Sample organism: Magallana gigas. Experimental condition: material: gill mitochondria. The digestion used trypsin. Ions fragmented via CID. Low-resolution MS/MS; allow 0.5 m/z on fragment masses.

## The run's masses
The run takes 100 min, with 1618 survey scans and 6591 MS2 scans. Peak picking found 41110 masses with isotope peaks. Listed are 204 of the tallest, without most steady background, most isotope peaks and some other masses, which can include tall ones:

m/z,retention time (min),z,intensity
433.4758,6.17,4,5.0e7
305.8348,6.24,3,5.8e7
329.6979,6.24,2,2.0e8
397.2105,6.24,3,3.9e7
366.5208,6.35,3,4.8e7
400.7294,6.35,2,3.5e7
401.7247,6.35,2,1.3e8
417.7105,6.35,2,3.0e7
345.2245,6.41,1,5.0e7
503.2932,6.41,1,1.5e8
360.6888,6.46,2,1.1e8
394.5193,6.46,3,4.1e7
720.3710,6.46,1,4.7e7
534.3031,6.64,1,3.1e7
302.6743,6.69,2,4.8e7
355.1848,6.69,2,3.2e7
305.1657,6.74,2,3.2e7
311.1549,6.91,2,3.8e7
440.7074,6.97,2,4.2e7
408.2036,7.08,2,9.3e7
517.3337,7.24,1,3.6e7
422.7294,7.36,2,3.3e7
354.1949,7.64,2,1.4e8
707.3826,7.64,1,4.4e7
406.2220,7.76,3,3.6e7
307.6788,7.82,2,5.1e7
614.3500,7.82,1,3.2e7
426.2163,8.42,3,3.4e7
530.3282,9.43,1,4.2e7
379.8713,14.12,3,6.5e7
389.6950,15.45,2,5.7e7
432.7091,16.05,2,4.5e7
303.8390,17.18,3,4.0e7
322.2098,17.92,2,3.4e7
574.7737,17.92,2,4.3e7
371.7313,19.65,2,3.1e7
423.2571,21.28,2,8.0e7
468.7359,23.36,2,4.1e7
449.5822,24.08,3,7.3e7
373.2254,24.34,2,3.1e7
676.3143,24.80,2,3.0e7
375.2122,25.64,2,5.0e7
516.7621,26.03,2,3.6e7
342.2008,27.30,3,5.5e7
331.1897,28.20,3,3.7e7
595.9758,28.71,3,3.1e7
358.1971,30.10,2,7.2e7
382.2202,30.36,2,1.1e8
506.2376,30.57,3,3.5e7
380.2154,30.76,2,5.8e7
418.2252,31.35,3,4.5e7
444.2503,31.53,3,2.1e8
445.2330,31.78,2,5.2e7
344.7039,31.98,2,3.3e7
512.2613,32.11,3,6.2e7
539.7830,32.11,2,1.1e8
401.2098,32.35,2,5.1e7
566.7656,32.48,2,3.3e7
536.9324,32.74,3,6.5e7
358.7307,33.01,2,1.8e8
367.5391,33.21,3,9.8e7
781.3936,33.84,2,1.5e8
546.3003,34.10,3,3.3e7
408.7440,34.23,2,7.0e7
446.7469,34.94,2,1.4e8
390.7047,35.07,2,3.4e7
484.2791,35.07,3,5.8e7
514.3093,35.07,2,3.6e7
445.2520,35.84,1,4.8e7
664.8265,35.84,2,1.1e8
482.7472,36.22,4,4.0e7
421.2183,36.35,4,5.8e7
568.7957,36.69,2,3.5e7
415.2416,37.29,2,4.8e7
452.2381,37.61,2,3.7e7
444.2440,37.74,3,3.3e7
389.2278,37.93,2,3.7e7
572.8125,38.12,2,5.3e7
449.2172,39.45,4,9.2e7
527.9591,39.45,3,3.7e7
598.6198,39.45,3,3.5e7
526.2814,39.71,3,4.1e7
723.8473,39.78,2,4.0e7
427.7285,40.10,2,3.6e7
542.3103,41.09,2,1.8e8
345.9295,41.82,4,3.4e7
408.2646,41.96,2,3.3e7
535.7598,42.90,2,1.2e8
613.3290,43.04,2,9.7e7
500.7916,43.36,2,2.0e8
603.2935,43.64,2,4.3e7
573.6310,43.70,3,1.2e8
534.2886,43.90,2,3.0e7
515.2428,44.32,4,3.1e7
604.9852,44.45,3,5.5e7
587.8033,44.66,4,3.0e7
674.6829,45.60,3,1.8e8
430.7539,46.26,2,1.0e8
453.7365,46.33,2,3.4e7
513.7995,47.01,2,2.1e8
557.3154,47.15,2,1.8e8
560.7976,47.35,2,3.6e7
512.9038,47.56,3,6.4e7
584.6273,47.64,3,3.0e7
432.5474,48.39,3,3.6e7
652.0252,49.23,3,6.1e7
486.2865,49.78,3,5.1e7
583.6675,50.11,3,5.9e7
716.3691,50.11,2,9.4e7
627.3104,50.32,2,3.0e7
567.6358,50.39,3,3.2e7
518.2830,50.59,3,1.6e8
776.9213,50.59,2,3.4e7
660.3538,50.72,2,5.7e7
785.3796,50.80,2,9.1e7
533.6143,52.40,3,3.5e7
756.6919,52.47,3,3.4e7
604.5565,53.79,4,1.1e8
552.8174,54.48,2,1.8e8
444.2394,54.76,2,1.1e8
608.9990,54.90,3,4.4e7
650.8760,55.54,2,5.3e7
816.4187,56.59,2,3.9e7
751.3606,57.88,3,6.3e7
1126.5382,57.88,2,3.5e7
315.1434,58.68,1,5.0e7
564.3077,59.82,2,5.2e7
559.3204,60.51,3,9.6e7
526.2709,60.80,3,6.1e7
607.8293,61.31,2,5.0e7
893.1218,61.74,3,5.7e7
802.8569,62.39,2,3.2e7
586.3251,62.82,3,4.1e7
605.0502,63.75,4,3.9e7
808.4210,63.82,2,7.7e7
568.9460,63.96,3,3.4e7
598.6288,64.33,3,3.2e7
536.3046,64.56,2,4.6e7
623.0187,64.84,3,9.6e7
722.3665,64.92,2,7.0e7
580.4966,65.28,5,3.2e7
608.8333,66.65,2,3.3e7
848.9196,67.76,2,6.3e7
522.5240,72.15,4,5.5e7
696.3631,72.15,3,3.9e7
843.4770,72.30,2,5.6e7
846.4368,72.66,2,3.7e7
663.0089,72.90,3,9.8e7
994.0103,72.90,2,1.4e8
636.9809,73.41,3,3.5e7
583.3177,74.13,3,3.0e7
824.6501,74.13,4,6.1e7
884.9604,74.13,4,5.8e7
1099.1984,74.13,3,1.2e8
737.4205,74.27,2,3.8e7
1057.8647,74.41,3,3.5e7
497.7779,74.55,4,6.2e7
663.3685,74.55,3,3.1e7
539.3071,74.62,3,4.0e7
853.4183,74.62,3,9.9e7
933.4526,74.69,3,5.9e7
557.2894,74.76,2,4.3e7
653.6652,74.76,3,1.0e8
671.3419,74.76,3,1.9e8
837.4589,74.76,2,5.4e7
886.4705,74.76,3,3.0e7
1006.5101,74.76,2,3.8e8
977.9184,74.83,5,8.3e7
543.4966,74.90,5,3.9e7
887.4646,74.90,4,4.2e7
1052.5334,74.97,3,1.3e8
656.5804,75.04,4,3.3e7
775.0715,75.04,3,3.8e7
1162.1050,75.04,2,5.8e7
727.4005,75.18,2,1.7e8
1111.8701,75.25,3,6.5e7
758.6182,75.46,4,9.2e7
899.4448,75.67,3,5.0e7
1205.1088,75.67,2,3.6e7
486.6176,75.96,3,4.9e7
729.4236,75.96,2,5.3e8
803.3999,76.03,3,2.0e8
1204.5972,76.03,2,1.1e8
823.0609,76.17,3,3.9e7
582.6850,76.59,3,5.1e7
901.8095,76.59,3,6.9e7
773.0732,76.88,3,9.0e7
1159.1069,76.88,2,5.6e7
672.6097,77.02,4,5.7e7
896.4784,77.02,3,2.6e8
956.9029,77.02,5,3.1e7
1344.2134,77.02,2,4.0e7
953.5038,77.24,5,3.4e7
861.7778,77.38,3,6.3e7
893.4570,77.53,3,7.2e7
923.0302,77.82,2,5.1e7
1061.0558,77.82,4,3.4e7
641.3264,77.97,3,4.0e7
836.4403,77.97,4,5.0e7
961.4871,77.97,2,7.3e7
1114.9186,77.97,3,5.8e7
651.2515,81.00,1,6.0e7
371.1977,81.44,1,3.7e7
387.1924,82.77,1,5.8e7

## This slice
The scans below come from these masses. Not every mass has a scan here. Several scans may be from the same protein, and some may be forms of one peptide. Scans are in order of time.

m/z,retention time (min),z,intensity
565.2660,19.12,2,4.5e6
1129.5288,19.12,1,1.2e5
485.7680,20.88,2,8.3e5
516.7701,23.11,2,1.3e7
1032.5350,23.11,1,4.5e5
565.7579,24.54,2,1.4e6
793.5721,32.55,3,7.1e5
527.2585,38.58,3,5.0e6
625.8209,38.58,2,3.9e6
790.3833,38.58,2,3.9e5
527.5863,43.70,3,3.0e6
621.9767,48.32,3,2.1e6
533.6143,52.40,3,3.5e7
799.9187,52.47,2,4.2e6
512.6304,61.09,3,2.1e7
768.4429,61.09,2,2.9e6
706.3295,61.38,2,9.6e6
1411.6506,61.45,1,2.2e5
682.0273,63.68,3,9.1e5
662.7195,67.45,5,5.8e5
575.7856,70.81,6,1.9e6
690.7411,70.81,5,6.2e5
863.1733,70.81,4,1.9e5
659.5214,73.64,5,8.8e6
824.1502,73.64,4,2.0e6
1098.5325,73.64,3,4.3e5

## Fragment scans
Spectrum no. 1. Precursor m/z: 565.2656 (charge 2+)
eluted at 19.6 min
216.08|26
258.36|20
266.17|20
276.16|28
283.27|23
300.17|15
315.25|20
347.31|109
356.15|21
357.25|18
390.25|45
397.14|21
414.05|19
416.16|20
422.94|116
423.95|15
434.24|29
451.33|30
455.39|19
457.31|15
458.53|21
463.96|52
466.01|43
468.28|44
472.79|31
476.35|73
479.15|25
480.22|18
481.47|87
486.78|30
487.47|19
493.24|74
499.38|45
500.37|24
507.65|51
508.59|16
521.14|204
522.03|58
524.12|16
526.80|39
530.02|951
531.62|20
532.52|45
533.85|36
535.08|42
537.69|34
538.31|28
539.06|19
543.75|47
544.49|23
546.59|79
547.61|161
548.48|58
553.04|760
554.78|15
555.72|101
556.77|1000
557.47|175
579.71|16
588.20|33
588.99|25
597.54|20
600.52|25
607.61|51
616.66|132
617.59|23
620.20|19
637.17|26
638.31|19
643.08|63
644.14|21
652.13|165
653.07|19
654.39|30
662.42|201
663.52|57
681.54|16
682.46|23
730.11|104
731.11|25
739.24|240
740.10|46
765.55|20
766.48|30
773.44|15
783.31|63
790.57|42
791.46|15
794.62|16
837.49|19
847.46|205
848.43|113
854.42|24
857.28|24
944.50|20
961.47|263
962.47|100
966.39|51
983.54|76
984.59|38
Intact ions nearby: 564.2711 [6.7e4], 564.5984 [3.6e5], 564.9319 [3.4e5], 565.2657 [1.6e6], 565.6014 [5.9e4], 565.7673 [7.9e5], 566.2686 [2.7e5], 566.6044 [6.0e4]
Matches:
  APNGQWEAEK: very strong, 99%
Source protein: Methanethiol oxidase (CGI_10018510, K1QI40, Magallana gigas)
Peak assignments: 276.16 [y2], 347.31 [y3], 476.35 [y4], 662.42 [y5], 847.46 [y7], 961.47 [y8], 481.47 [y8 2+], 530.02 [y9 2+], 283.27 [b3], 468.28 [b5], 654.39 [b6], 854.42 [b8], 983.54 [b9], 944.50 [y8-NH3], 451.33 [b5-NH3], 766.48 [b7-NH3], 966.39 [b9-NH3], 663.52 [y5 iso1], 848.43 [y7 iso1], 962.47 [y8 iso1], 984.59 [b9 iso1]

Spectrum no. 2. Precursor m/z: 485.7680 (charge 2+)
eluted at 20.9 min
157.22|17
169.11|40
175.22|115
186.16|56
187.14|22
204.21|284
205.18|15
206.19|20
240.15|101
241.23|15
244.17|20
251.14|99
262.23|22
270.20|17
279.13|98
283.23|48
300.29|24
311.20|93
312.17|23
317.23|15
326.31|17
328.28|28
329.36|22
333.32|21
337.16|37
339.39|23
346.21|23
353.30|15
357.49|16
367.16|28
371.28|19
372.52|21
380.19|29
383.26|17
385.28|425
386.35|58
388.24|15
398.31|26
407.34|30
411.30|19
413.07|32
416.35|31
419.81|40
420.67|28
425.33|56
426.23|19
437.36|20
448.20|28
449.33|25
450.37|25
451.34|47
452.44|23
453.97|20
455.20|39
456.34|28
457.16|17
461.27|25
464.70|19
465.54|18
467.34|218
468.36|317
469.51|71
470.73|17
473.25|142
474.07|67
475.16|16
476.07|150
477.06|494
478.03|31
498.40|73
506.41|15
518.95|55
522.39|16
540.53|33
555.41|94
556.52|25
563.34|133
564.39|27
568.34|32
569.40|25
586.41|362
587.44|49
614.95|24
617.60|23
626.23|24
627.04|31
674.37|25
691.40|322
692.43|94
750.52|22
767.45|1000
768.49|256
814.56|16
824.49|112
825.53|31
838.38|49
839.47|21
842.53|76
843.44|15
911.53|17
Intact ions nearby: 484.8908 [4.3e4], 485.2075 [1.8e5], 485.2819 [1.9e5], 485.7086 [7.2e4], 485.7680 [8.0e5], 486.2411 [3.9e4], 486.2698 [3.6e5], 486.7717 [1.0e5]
Matches:
  RIDLGPDGK: very strong, 99%
Source protein: Methanethiol oxidase (CGI_10018510, K1QI40, Magallana gigas)
Peak assignments: 204.21 [y2], 416.35 [y4], 473.25 [y5], 586.41 [y6], 385.28 [b3], 498.40 [b4], 555.41 [b5], 767.45 [b7], 824.49 [b8], 186.16 [y2-H2O], 398.31 [y4-H2O], 568.34 [y6-H2O], 750.52 [b7-NH3], 477.06 [p-H2O 2+], 386.35 [b3 iso1], 556.52 [b5 iso1], 587.44 [y6 iso1], 768.49 [b7 iso1], 825.53 [b8 iso1]

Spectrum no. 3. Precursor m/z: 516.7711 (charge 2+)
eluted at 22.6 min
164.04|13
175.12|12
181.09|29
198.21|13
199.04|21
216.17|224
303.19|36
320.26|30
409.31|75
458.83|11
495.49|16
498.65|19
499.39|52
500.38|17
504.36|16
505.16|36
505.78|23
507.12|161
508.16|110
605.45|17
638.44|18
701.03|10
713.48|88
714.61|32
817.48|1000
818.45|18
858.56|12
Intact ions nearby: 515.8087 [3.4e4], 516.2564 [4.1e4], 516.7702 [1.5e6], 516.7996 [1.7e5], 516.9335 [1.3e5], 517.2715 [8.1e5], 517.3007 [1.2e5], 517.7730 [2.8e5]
Matches:
  SQPDPVYVK: very strong, 98%
Source protein: Methanethiol oxidase (CGI_10018510, K1QI40, Magallana gigas)
Peak assignments: 409.31 [y3], 303.19 [y5 2+], 817.48 [y7], 216.17 [b2], 199.04 [b2-NH3], 818.45 [y7 iso1]

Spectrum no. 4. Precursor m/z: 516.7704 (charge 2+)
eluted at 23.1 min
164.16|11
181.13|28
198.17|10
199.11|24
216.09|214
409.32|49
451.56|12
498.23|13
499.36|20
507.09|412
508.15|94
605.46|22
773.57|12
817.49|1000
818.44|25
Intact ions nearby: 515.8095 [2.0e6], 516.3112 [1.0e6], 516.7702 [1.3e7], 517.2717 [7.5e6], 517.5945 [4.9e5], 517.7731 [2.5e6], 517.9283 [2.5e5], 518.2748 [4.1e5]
Same precursor as scan 3 and at about the same time. Recurring here: scan 3's b2, y3 and y7.
Matches:
  SQPDPVYVK: very strong, 99%
Source protein: Methanethiol oxidase (CGI_10018510, K1QI40, Magallana gigas)
Peak assignments: 409.32 [y3], 605.46 [y5], 817.49 [y7], 216.09 [b2], 198.17 [b2-H2O], 199.11 [b2-NH3], 818.44 [y7 iso1]

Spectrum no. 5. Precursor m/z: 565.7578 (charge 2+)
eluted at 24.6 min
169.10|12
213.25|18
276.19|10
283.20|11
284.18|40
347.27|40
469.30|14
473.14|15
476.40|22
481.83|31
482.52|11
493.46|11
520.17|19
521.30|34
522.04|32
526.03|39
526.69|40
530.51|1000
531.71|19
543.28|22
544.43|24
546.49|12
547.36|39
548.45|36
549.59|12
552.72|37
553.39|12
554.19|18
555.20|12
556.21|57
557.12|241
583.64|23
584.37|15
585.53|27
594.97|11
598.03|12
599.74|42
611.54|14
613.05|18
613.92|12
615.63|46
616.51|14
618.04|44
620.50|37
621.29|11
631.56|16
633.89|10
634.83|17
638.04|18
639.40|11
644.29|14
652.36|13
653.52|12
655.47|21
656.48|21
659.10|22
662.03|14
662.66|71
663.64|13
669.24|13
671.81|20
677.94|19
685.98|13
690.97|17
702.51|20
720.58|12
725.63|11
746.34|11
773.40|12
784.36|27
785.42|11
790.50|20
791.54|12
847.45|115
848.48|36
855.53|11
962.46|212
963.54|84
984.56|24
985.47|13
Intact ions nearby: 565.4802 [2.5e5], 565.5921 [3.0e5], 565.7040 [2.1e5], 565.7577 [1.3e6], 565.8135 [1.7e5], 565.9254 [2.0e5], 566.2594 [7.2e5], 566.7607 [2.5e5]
Relative to scan 1, the neutral mass is about 0.98 Da heavier. Shared peaks include scan 1's y3, y4, y7, y8 2+ and y9 2+.
Matches:
  APN[Deamidated]GQWEAEK: very strong, 98%
Source protein: Methanethiol oxidase (CGI_10018510, K1QI40, Magallana gigas)
Peak assignments: 347.27 [y3], 476.40 [y4], 847.45 [y7], 962.46 [y8], 481.83 [y8 2+], 530.51 [y9 2+], 284.18 [b3], 655.47 [b6], 784.36 [b7], 984.56 [b9], 557.12 [p-H2O 2+], 785.42 [b7 iso1], 848.48 [y7 iso1], 963.54 [y8 iso1], 985.47 [b9 iso1]

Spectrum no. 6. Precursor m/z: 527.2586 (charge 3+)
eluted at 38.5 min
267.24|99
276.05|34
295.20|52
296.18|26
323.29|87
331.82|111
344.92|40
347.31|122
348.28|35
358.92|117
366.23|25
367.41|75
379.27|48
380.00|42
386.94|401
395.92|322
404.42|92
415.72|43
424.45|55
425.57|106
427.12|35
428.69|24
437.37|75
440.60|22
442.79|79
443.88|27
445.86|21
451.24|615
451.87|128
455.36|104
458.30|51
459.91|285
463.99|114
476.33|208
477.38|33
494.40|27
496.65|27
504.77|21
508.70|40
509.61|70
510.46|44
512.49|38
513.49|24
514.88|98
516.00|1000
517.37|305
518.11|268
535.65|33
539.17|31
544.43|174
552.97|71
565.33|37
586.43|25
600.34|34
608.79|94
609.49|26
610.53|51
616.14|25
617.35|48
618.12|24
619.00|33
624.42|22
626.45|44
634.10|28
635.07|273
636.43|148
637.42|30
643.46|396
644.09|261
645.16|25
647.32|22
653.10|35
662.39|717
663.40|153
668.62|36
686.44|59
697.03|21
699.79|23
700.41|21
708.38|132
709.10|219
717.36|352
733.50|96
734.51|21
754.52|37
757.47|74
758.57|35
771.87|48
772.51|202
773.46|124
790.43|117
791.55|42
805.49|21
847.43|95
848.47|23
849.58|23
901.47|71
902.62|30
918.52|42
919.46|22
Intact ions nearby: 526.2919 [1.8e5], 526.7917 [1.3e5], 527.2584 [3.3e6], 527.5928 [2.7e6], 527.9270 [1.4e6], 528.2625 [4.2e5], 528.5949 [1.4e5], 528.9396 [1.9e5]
Compared with scan 1, the neutral mass is about 450.24 Da heavier. The peaks in common include scan 1's y3, y4, y5 and y7. Shifted by that mass: that scan's b3 to 733.50 (b6 here), b5 to 918.52 (b8 here).
Matches:
  FFRAPNGQWEAEK: very strong, 99%
Source protein: Methanethiol oxidase (CGI_10018510, K1QI40, Magallana gigas)
Peak assignments: 347.31 [y3], 476.33 [y4], 662.39 [y5], 331.82 [y5 2+], 847.43 [y7], 643.46 [y11 2+], 295.20 [b2], 451.24 [b3], 733.50 [b6], 918.52 [b8], 459.91 [b8 2+], 458.30 [y4-H2O], 267.24 [a2], 386.94 [b7-H2O 2+ or y6-H2O 2+], 395.92 [y6 2+ or b7 2+], 790.43 [y6 or b7], 477.38 [y4 iso1], 663.40 [y5 iso1], 734.51 [b6 iso1], 848.47 [y7 iso1], 919.46 [b8 iso1]

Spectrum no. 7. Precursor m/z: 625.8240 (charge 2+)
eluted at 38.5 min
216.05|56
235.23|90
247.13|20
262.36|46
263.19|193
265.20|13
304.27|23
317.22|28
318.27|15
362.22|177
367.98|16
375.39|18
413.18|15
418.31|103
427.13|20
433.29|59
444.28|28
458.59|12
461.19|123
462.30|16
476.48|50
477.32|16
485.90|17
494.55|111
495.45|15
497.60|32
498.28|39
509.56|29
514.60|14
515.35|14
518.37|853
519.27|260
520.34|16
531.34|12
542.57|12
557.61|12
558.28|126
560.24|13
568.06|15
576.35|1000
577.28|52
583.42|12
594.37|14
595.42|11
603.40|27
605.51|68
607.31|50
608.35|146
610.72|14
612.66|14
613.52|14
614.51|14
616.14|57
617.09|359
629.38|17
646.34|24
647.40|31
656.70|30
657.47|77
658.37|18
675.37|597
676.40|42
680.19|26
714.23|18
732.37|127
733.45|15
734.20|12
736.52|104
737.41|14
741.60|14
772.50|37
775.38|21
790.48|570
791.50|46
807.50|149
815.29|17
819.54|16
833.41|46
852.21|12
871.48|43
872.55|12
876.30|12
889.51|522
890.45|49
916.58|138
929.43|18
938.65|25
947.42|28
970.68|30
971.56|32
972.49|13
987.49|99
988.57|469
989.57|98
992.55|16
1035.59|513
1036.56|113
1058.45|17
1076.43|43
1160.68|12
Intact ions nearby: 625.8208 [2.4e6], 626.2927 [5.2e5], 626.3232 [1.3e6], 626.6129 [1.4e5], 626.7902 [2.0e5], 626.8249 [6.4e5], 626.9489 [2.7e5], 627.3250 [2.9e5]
Matches:
  VYVVDVGTNER: very strong, 99%
Source protein: Methanethiol oxidase (CGI_10018510, K1QI40, Magallana gigas)
Peak assignments: 304.27 [y2], 418.31 [y3], 519.27 [y4], 675.37 [y6], 790.48 [y7], 889.51 [y8], 988.57 [y9], 263.19 [b2], 362.22 [b3], 461.19 [b4], 732.37 [b7], 833.41 [b8], 947.42 [b9], 1076.43 [b10], 772.50 [y7-H2O], 871.48 [y8-H2O], 970.68 [y9-H2O], 971.56 [y9-NH3], 444.28 [b4-NH3], 235.23 [a2], 433.29 [a4], 647.40 [a6], 558.28 [y5-H2O or b5-H2O], 576.35 [y5 or b5], 617.09 [p-H2O 2+], 462.30 [b4 iso1], 520.34 [y4 iso1], 676.40 [y6 iso1], 733.45 [b7 iso1], 791.50 [y7 iso1], 872.55 [y8-H2O iso1], 890.45 [y8 iso1], 972.49 [y9-NH3 iso1], 989.57 [y9 iso1]

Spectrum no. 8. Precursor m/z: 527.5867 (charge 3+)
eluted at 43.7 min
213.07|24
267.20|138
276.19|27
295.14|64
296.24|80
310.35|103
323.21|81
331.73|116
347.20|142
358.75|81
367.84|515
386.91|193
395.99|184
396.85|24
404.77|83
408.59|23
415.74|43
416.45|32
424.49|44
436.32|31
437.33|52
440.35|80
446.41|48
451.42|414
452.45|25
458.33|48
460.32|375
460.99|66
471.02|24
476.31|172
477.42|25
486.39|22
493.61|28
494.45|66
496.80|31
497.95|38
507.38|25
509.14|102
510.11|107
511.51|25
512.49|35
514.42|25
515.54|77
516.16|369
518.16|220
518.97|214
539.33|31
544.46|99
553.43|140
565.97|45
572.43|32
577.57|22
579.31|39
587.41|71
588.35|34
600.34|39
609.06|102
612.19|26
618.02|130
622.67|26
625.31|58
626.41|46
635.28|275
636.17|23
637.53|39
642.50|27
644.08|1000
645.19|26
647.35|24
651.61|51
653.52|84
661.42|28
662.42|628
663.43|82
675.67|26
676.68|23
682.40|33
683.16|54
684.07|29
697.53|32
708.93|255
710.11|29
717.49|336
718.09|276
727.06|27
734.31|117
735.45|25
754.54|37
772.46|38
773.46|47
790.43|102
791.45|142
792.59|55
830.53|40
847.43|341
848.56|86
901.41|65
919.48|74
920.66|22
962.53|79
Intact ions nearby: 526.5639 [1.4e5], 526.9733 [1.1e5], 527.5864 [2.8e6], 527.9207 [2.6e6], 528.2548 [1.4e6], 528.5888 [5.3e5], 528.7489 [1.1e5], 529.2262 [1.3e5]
Against scan 6, the neutral mass is about 0.98 Da heavier. Shared peaks include scan 6's b2, b8 2+, y3, y4, y5, y5 2+ and y7.
Matches:
  FFRAPN[Deamidated]GQWEAEK: very strong, 98%
Source protein: Methanethiol oxidase (CGI_10018510, K1QI40, Magallana gigas)
Peak assignments: 276.19 [y2], 347.20 [y3], 476.31 [y4], 662.42 [y5], 331.73 [y5 2+], 790.43 [y6], 395.99 [y6 2+], 847.43 [y7], 962.53 [y8], 644.08 [y11 2+], 717.49 [y12 2+], 295.14 [b2], 310.35 [b5 2+], 734.31 [b6], 367.84 [b6 2+], 791.45 [b7], 919.48 [b8], 460.32 [b8 2+], 553.43 [b9 2+], 618.02 [b10 2+], 653.52 [b11 2+], 718.09 [b12 2+], 458.33 [y4-H2O], 386.91 [y6-H2O 2+], 358.75 [b6-H2O 2+], 544.46 [b9-H2O 2+], 609.06 [b10-H2O 2+], 267.20 [a2], 451.42 [b3 or b8-H2O 2+], 477.42 [y4 iso1], 663.43 [y5 iso1], 735.45 [b6 iso1], 792.59 [b7 iso1], 848.56 [y7 iso1], 920.66 [b8 iso1]

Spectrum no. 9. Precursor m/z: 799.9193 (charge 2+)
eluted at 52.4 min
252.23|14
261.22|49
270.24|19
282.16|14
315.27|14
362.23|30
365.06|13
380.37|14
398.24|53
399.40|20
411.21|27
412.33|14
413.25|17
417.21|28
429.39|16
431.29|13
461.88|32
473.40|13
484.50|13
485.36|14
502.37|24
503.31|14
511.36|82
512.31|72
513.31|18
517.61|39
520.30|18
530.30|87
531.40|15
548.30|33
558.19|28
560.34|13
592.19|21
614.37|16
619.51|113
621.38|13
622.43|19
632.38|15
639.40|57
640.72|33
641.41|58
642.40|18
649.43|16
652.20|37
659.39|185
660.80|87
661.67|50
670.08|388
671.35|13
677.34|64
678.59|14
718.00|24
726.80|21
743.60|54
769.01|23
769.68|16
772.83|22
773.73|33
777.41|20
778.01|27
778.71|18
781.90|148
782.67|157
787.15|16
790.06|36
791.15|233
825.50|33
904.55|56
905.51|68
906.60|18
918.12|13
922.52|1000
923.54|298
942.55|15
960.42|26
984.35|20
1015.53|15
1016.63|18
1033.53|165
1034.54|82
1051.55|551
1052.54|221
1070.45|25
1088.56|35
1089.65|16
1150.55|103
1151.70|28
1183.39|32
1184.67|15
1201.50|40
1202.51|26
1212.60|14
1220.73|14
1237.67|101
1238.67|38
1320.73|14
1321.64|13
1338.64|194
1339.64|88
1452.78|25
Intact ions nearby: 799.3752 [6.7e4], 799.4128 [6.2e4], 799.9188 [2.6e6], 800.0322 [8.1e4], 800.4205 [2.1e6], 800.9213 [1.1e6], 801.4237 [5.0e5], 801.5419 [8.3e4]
Matches:
  LFTSVEPWQLHNK: very strong, 99%
Source protein: Methanethiol oxidase (CGI_10018510, K1QI40, Magallana gigas)
Peak assignments: 398.24 [y3], 511.36 [y4], 639.40 [y5], 825.50 [y6], 922.52 [y7], 461.88 [y7 2+], 1051.55 [y8], 1150.55 [y9], 1237.67 [y10], 619.51 [y10 2+], 743.60 [y12 2+], 362.23 [b3], 548.30 [b5], 677.34 [b6], 960.42 [b8], 1088.56 [b9], 1201.50 [b10], 1452.78 [b12], 904.55 [y7-H2O], 905.51 [y7-NH3], 1033.53 [y8-H2O], 530.30 [b5-H2O], 659.39 [b6-H2O], 1070.45 [b9-H2O], 660.80 [y11-H2O 2+ or b11-H2O 2+], 670.08 [y11 2+ or b11 2+], 1338.64 [y11 or b11], 791.15 [p-H2O 2+], 399.40 [y3 iso1], 531.40 [b5-H2O iso1], 906.60 [y7-NH3 iso1], 923.54 [y7 iso1], 1052.54 [y8 iso1], 1089.65 [b9 iso1], 1151.70 [y9 iso1], 1202.51 [b10 iso1], 1238.67 [y10 iso1]

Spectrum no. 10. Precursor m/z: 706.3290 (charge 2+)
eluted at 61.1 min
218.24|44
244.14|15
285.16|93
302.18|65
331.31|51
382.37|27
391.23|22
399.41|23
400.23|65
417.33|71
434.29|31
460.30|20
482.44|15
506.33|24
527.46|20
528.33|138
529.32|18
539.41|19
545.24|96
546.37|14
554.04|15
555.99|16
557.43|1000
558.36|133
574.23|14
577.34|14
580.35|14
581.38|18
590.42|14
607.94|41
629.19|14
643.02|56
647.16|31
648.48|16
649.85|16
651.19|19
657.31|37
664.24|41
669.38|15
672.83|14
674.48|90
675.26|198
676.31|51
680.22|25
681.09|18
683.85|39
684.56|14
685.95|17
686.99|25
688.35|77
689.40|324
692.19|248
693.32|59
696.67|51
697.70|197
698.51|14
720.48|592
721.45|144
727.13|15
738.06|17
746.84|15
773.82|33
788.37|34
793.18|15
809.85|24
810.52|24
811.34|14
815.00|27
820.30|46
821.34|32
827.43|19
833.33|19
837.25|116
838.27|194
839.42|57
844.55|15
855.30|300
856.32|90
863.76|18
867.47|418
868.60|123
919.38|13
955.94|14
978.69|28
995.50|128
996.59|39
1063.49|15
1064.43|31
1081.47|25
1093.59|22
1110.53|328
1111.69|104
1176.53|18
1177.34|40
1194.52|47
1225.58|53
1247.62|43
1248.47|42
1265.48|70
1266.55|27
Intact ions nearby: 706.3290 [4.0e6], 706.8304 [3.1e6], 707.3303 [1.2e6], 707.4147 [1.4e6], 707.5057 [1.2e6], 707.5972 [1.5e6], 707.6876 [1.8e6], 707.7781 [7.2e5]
Matches:
  WDDQFYPELAK: very strong, 99%
Source protein: Methanethiol oxidase (CGI_10018510, K1QI40, Magallana gigas)
Peak assignments: 218.24 [y2], 331.31 [y3], 557.43 [y5], 720.48 [y6], 867.47 [y7], 434.29 [y7 2+], 995.50 [y8], 1110.53 [y9], 1225.58 [y10], 302.18 [b2], 417.33 [b3], 545.24 [b4], 692.19 [b5], 855.30 [b6], 1081.47 [b8], 1194.52 [b9], 1265.48 [b10], 1093.59 [y9-NH3], 285.16 [b2-NH3], 528.33 [b4-NH3], 675.26 [b5-NH3], 837.25 [b6-H2O], 838.27 [b6-NH3], 1064.43 [b8-NH3], 1177.34 [b9-NH3], 1247.62 [b10-H2O], 664.24 [a5], 529.32 [b4-NH3 iso1], 546.37 [b4 iso1], 558.36 [y5 iso1], 676.31 [b5-NH3 iso1], 693.32 [b5 iso1], 721.45 [y6 iso1], 839.42 [b6-NH3 iso1], 856.32 [b6 iso1], 868.60 [y7 iso1], 996.59 [y8 iso1], 1111.69 [y9 iso1], 1266.55 [b10 iso1]

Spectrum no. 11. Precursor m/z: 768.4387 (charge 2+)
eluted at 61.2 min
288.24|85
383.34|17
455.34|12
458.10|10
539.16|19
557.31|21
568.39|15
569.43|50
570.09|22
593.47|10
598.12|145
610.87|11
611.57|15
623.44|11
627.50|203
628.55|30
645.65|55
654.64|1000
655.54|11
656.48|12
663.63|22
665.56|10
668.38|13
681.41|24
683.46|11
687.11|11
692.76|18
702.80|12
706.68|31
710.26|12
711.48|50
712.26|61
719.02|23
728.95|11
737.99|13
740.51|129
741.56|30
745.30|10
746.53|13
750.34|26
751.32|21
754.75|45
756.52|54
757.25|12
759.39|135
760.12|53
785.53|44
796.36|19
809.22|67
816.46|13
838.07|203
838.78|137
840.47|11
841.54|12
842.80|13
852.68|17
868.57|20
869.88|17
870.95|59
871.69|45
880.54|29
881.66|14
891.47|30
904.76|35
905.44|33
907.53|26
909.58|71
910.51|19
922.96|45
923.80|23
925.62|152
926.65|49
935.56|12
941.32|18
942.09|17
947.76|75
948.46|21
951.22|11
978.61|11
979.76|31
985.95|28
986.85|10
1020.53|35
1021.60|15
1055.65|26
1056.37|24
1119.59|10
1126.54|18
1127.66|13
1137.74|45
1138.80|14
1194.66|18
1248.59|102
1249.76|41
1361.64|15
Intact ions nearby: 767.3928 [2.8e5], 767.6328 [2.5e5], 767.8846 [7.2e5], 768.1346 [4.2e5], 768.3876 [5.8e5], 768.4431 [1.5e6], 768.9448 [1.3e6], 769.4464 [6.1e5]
Matches:
  IDLGPDGKLPLEIR: very strong, 99%
Source protein: Methanethiol oxidase (CGI_10018510, K1QI40, Magallana gigas)
Peak assignments: 288.24 [y2], 627.50 [y5], 740.51 [y6], 925.62 [y8], 1137.74 [y10], 569.43 [y10 2+], 598.12 [y11 2+], 654.64 [y12 2+], 909.58 [b9], 1248.59 [b12], 907.53 [y8-H2O], 891.47 [b9-H2O], 759.39 [p-H2O 2+], 628.55 [y5 iso1], 741.56 [y6 iso1], 910.51 [b9 iso1], 926.65 [y8 iso1], 1138.80 [y10 iso1], 1249.76 [b12 iso1]

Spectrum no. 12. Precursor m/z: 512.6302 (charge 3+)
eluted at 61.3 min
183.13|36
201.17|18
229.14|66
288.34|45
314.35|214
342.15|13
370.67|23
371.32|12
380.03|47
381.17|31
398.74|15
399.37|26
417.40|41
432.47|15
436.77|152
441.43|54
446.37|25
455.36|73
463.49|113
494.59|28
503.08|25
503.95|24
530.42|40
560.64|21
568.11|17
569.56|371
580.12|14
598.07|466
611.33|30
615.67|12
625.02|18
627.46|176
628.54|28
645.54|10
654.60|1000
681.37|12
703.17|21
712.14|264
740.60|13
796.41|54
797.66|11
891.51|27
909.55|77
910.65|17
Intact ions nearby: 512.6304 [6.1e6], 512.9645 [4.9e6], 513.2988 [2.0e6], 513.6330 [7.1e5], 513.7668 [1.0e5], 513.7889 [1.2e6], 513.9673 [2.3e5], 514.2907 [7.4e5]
The same neutral mass as scan 11, at another charge and at about the same time. Recurring here: scan 11's b9, y2, y5, y10 2+, y11 2+ and y12 2+.
Matches:
  IDLGPDGKLPLEIR: very strong, 99%
Source protein: Methanethiol oxidase (CGI_10018510, K1QI40, Magallana gigas)
Peak assignments: 288.34 [y2], 417.40 [y3], 530.42 [y4], 627.46 [y5], 463.49 [y8 2+], 569.56 [y10 2+], 598.07 [y11 2+], 654.60 [y12 2+], 436.77 [y12 3+], 712.14 [y13 2+], 229.14 [b2], 611.33 [b6], 796.41 [b8], 909.55 [b9], 455.36 [b9 2+], 891.51 [b9-H2O], 446.37 [b9-H2O 2+], 314.35 [a3 or y5 2+], 628.54 [y5 iso1], 910.65 [b9 iso1]

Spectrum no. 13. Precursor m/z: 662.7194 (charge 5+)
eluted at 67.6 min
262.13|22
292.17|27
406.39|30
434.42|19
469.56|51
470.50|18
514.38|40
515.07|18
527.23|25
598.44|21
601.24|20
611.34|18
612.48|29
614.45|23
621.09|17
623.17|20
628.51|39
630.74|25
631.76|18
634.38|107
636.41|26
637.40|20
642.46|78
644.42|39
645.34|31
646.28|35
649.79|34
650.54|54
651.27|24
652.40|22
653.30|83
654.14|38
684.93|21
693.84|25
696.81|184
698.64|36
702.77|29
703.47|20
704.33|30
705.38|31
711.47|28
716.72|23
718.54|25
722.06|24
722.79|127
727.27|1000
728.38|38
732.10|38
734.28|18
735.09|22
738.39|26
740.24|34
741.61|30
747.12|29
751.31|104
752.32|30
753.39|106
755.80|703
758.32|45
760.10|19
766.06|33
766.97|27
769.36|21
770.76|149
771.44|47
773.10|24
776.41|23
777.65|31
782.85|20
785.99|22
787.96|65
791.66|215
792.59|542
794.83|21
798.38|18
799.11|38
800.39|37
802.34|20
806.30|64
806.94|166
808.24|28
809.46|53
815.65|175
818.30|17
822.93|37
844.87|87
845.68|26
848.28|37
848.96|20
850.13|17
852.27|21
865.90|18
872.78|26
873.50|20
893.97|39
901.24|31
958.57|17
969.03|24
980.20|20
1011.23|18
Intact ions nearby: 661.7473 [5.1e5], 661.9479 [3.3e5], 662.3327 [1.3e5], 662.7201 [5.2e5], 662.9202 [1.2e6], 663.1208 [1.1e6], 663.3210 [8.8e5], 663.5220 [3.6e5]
Matches:
  SGFNPQHVADGLYGNHLNVM[Oxidation]DWTTHELIK: very strong, 98%
Source protein: Methanethiol oxidase (CGI_10018510, K1QI40, Magallana gigas)
Peak assignments: 696.81 [y17 3+], 753.39 [y19 3+], 791.66 [y20 3+], 292.17 [b3], 722.79 [b14 2+], 751.31 [b7-NH3], 755.80 [b21-H2O 3+], 770.76 [b15-H2O 2+ or b15-NH3 2+], 752.32 [b7-NH3 iso1]

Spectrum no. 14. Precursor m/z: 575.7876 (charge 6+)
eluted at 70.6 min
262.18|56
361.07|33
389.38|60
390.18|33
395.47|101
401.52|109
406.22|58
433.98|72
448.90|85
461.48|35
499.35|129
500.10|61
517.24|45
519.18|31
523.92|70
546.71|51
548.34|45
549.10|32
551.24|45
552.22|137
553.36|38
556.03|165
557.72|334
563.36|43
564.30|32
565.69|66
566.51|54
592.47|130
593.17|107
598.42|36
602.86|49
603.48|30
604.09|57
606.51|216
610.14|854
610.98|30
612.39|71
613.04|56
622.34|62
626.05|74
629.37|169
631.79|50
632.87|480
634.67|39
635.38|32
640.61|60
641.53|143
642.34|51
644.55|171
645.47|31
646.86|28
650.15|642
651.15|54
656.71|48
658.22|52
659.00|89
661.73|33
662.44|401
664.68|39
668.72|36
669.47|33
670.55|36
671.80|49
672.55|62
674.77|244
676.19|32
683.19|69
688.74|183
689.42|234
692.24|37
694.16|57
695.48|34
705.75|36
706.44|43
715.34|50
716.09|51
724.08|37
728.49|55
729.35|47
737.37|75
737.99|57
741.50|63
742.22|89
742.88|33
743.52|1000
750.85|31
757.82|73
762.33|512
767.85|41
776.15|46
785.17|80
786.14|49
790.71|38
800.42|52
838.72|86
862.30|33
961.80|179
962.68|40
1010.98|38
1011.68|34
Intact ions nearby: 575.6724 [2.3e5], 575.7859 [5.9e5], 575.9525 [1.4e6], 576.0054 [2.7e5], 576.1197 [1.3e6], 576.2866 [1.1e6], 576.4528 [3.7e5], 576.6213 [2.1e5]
Matches:
  SGFNPQHVADGLYGNHLNVMDWTTHELIKR: very strong, 98%
Source protein: Methanethiol oxidase (CGI_10018510, K1QI40, Magallana gigas)
Peak assignments: 448.90 [y7 2+], 499.35 [y8 2+], 592.47 [y9 2+], 650.15 [y10 2+], 688.74 [y17 3+], 743.52 [y18 3+], 406.22 [b4], 556.03 [b11 2+], 961.80 [b18 2+], 641.53 [b18 3+ or y5-NH3]

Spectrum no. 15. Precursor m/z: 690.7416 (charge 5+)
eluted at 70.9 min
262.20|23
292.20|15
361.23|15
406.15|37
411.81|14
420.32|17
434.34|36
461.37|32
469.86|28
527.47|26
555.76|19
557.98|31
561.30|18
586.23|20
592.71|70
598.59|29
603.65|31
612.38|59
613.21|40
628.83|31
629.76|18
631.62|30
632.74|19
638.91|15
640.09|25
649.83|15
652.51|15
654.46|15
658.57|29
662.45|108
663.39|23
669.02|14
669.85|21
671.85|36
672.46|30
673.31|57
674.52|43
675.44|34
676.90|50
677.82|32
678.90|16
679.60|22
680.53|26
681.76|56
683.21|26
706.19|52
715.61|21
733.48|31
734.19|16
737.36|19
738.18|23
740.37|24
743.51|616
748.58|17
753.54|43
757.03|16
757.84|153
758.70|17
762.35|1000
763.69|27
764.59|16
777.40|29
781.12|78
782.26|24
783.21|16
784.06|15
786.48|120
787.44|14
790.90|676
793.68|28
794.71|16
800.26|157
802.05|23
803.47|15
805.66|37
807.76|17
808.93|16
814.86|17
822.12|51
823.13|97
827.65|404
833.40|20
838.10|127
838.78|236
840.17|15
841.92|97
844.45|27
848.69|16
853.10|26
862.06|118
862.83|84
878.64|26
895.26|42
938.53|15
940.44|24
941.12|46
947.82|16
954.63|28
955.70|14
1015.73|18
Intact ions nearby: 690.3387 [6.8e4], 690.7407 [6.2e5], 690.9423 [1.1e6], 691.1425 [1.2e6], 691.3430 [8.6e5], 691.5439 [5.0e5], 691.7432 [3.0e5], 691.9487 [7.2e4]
Matches:
  SGFNPQHVADGLYGNHLNVMDWTTHELIKR: very strong, 99%
Source protein: Methanethiol oxidase (CGI_10018510, K1QI40, Magallana gigas)
Peak assignments: 658.57 [y5], 743.51 [y18 3+], 838.10 [y21 3+], 862.06 [y22 3+], 406.15 [b4]

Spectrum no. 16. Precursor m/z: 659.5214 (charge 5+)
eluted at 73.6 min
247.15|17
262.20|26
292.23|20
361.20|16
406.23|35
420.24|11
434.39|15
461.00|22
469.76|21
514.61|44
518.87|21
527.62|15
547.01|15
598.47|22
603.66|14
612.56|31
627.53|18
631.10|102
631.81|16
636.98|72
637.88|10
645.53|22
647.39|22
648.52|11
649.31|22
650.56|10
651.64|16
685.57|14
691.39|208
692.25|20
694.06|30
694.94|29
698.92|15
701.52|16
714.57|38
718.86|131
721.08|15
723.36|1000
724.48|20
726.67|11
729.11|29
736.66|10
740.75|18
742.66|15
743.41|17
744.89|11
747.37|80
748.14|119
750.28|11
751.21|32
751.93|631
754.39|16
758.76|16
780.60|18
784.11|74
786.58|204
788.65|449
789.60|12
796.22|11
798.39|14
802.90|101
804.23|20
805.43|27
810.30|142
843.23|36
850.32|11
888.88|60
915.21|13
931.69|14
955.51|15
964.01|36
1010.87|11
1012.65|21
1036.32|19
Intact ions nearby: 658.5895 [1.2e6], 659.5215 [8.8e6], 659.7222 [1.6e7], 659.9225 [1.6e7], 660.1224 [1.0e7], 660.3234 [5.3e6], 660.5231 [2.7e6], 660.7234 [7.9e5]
Relative to scan 13, this peptide measures about 15.99 Da lighter. The peaks in common include scan 13's b3. Shifted by that mass, divided by the ion's charge: scan 13's y17 3+ to 691.39, y19 3+ to 748.14.
Matches:
  SGFNPQHVADGLYGNHLNVMDWTTHELIK: very strong, 99%
Source protein: Methanethiol oxidase (CGI_10018510, K1QI40, Magallana gigas)
Peak assignments: 691.39 [y17 3+], 748.14 [y19 3+], 292.23 [b3], 406.23 [b4], 469.76 [b9 2+], 694.06 [b13 2+]

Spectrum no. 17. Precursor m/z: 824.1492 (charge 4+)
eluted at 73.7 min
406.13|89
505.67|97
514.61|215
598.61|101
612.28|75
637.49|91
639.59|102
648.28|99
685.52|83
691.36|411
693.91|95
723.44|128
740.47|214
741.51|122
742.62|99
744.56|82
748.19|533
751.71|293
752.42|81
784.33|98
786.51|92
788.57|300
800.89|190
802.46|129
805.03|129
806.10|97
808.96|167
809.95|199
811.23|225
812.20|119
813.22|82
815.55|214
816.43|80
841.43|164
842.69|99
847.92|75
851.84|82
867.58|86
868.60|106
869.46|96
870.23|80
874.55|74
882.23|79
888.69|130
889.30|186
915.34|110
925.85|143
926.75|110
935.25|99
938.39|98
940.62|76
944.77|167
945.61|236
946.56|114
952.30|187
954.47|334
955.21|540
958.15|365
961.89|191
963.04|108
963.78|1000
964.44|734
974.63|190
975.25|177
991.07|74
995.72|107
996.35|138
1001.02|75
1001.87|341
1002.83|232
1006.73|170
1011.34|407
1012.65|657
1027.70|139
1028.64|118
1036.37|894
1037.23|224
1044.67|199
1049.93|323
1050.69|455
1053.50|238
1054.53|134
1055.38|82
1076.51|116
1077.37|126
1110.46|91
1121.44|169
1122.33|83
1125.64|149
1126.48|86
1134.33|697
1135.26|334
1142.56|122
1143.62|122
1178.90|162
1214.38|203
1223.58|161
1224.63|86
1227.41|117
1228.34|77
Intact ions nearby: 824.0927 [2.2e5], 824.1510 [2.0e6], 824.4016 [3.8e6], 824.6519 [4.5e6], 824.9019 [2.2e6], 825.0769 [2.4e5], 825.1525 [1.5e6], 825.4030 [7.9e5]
Same neutral mass as scan 16, in a different charge state and at about the same time. Recurring here: scan 16's b4, b13 2+ and y17 3+.
Matches:
  SGFNPQHVADGLYGNHLNVMDWTTHELIK: very strong, 99%
Source protein: Methanethiol oxidase (CGI_10018510, K1QI40, Magallana gigas)
Peak assignments: 740.47 [y6], 841.43 [y7], 1027.70 [y8], 1142.56 [y9], 954.47 [y16 2+], 1036.37 [y17 2+], 691.36 [y17 3+], 1178.90 [y20 2+], 1214.38 [y21 2+], 963.78 [y25 3+], 1050.69 [y27 3+], 406.13 [b4], 938.39 [b9], 1053.50 [b10], 1110.46 [b11], 1223.58 [b12], 693.91 [b13 2+], 847.92 [b16 2+], 1011.34 [b19 2+], 1076.51 [b20 2+], 1134.33 [b21 2+], 1227.41 [b22 2+], 1049.93 [b28 3+], 1001.87 [y26 3+ or b19-H2O 2+], 741.51 [y6 iso1], 1054.53 [b10 iso1], 1224.63 [b12 iso1]

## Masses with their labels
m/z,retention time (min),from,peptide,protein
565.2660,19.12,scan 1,APNGQWEAEK,Methanethiol oxidase (K1QI40)
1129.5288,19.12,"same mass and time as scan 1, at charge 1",APNGQWEAEK,Methanethiol oxidase (K1QI40)
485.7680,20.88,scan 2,RIDLGPDGK,Methanethiol oxidase (K1QI40)
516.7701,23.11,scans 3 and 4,SQPDPVYVK,Methanethiol oxidase (K1QI40)
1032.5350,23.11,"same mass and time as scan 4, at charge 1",SQPDPVYVK,Methanethiol oxidase (K1QI40)
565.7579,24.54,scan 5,APN[Deamidated]GQWEAEK,Methanethiol oxidase (K1QI40)
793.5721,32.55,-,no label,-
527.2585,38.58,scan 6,FFRAPNGQWEAEK,Methanethiol oxidase (K1QI40)
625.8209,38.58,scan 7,VYVVDVGTNER,Methanethiol oxidase (K1QI40)
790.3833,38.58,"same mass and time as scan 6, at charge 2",FFRAPNGQWEAEK,Methanethiol oxidase (K1QI40)
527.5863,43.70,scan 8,FFRAPN[Deamidated]GQWEAEK,Methanethiol oxidase (K1QI40)
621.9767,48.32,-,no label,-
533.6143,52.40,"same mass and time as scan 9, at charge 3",LFTSVEPWQLHNK,Methanethiol oxidase (K1QI40)
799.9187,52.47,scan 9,LFTSVEPWQLHNK,Methanethiol oxidase (K1QI40)
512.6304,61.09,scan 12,IDLGPDGKLPLEIR,Methanethiol oxidase (K1QI40)
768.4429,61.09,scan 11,IDLGPDGKLPLEIR,Methanethiol oxidase (K1QI40)
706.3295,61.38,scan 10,WDDQFYPELAK,Methanethiol oxidase (K1QI40)
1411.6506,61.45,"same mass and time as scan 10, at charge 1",WDDQFYPELAK,Methanethiol oxidase (K1QI40)
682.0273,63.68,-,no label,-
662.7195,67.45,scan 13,SGFNPQHVADGLYGNHLNVM[Oxidation]DWTTHELIK,Methanethiol oxidase (K1QI40)
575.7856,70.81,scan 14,SGFNPQHVADGLYGNHLNVMDWTTHELIKR,Methanethiol oxidase (K1QI40)
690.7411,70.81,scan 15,SGFNPQHVADGLYGNHLNVMDWTTHELIKR,Methanethiol oxidase (K1QI40)
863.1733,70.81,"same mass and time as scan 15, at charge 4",SGFNPQHVADGLYGNHLNVMDWTTHELIKR,Methanethiol oxidase (K1QI40)
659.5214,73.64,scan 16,SGFNPQHVADGLYGNHLNVMDWTTHELIK,Methanethiol oxidase (K1QI40)
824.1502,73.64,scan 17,SGFNPQHVADGLYGNHLNVMDWTTHELIK,Methanethiol oxidase (K1QI40)
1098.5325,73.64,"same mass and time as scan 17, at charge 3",SGFNPQHVADGLYGNHLNVMDWTTHELIK,Methanethiol oxidase (K1QI40)

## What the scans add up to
- Scans 1, 2, 3, 4, 5, 6, 7, 8, 9, 10, 11, 12, 13, 14, 15, 16 and 17: 10 peptides of Methanethiol oxidase (CGI_10018510, K1QI40, Magallana gigas). These scans cover residues 103-113, 117-129, 209-252, 275-287, 369-377 and 407-417 of its 479 residues.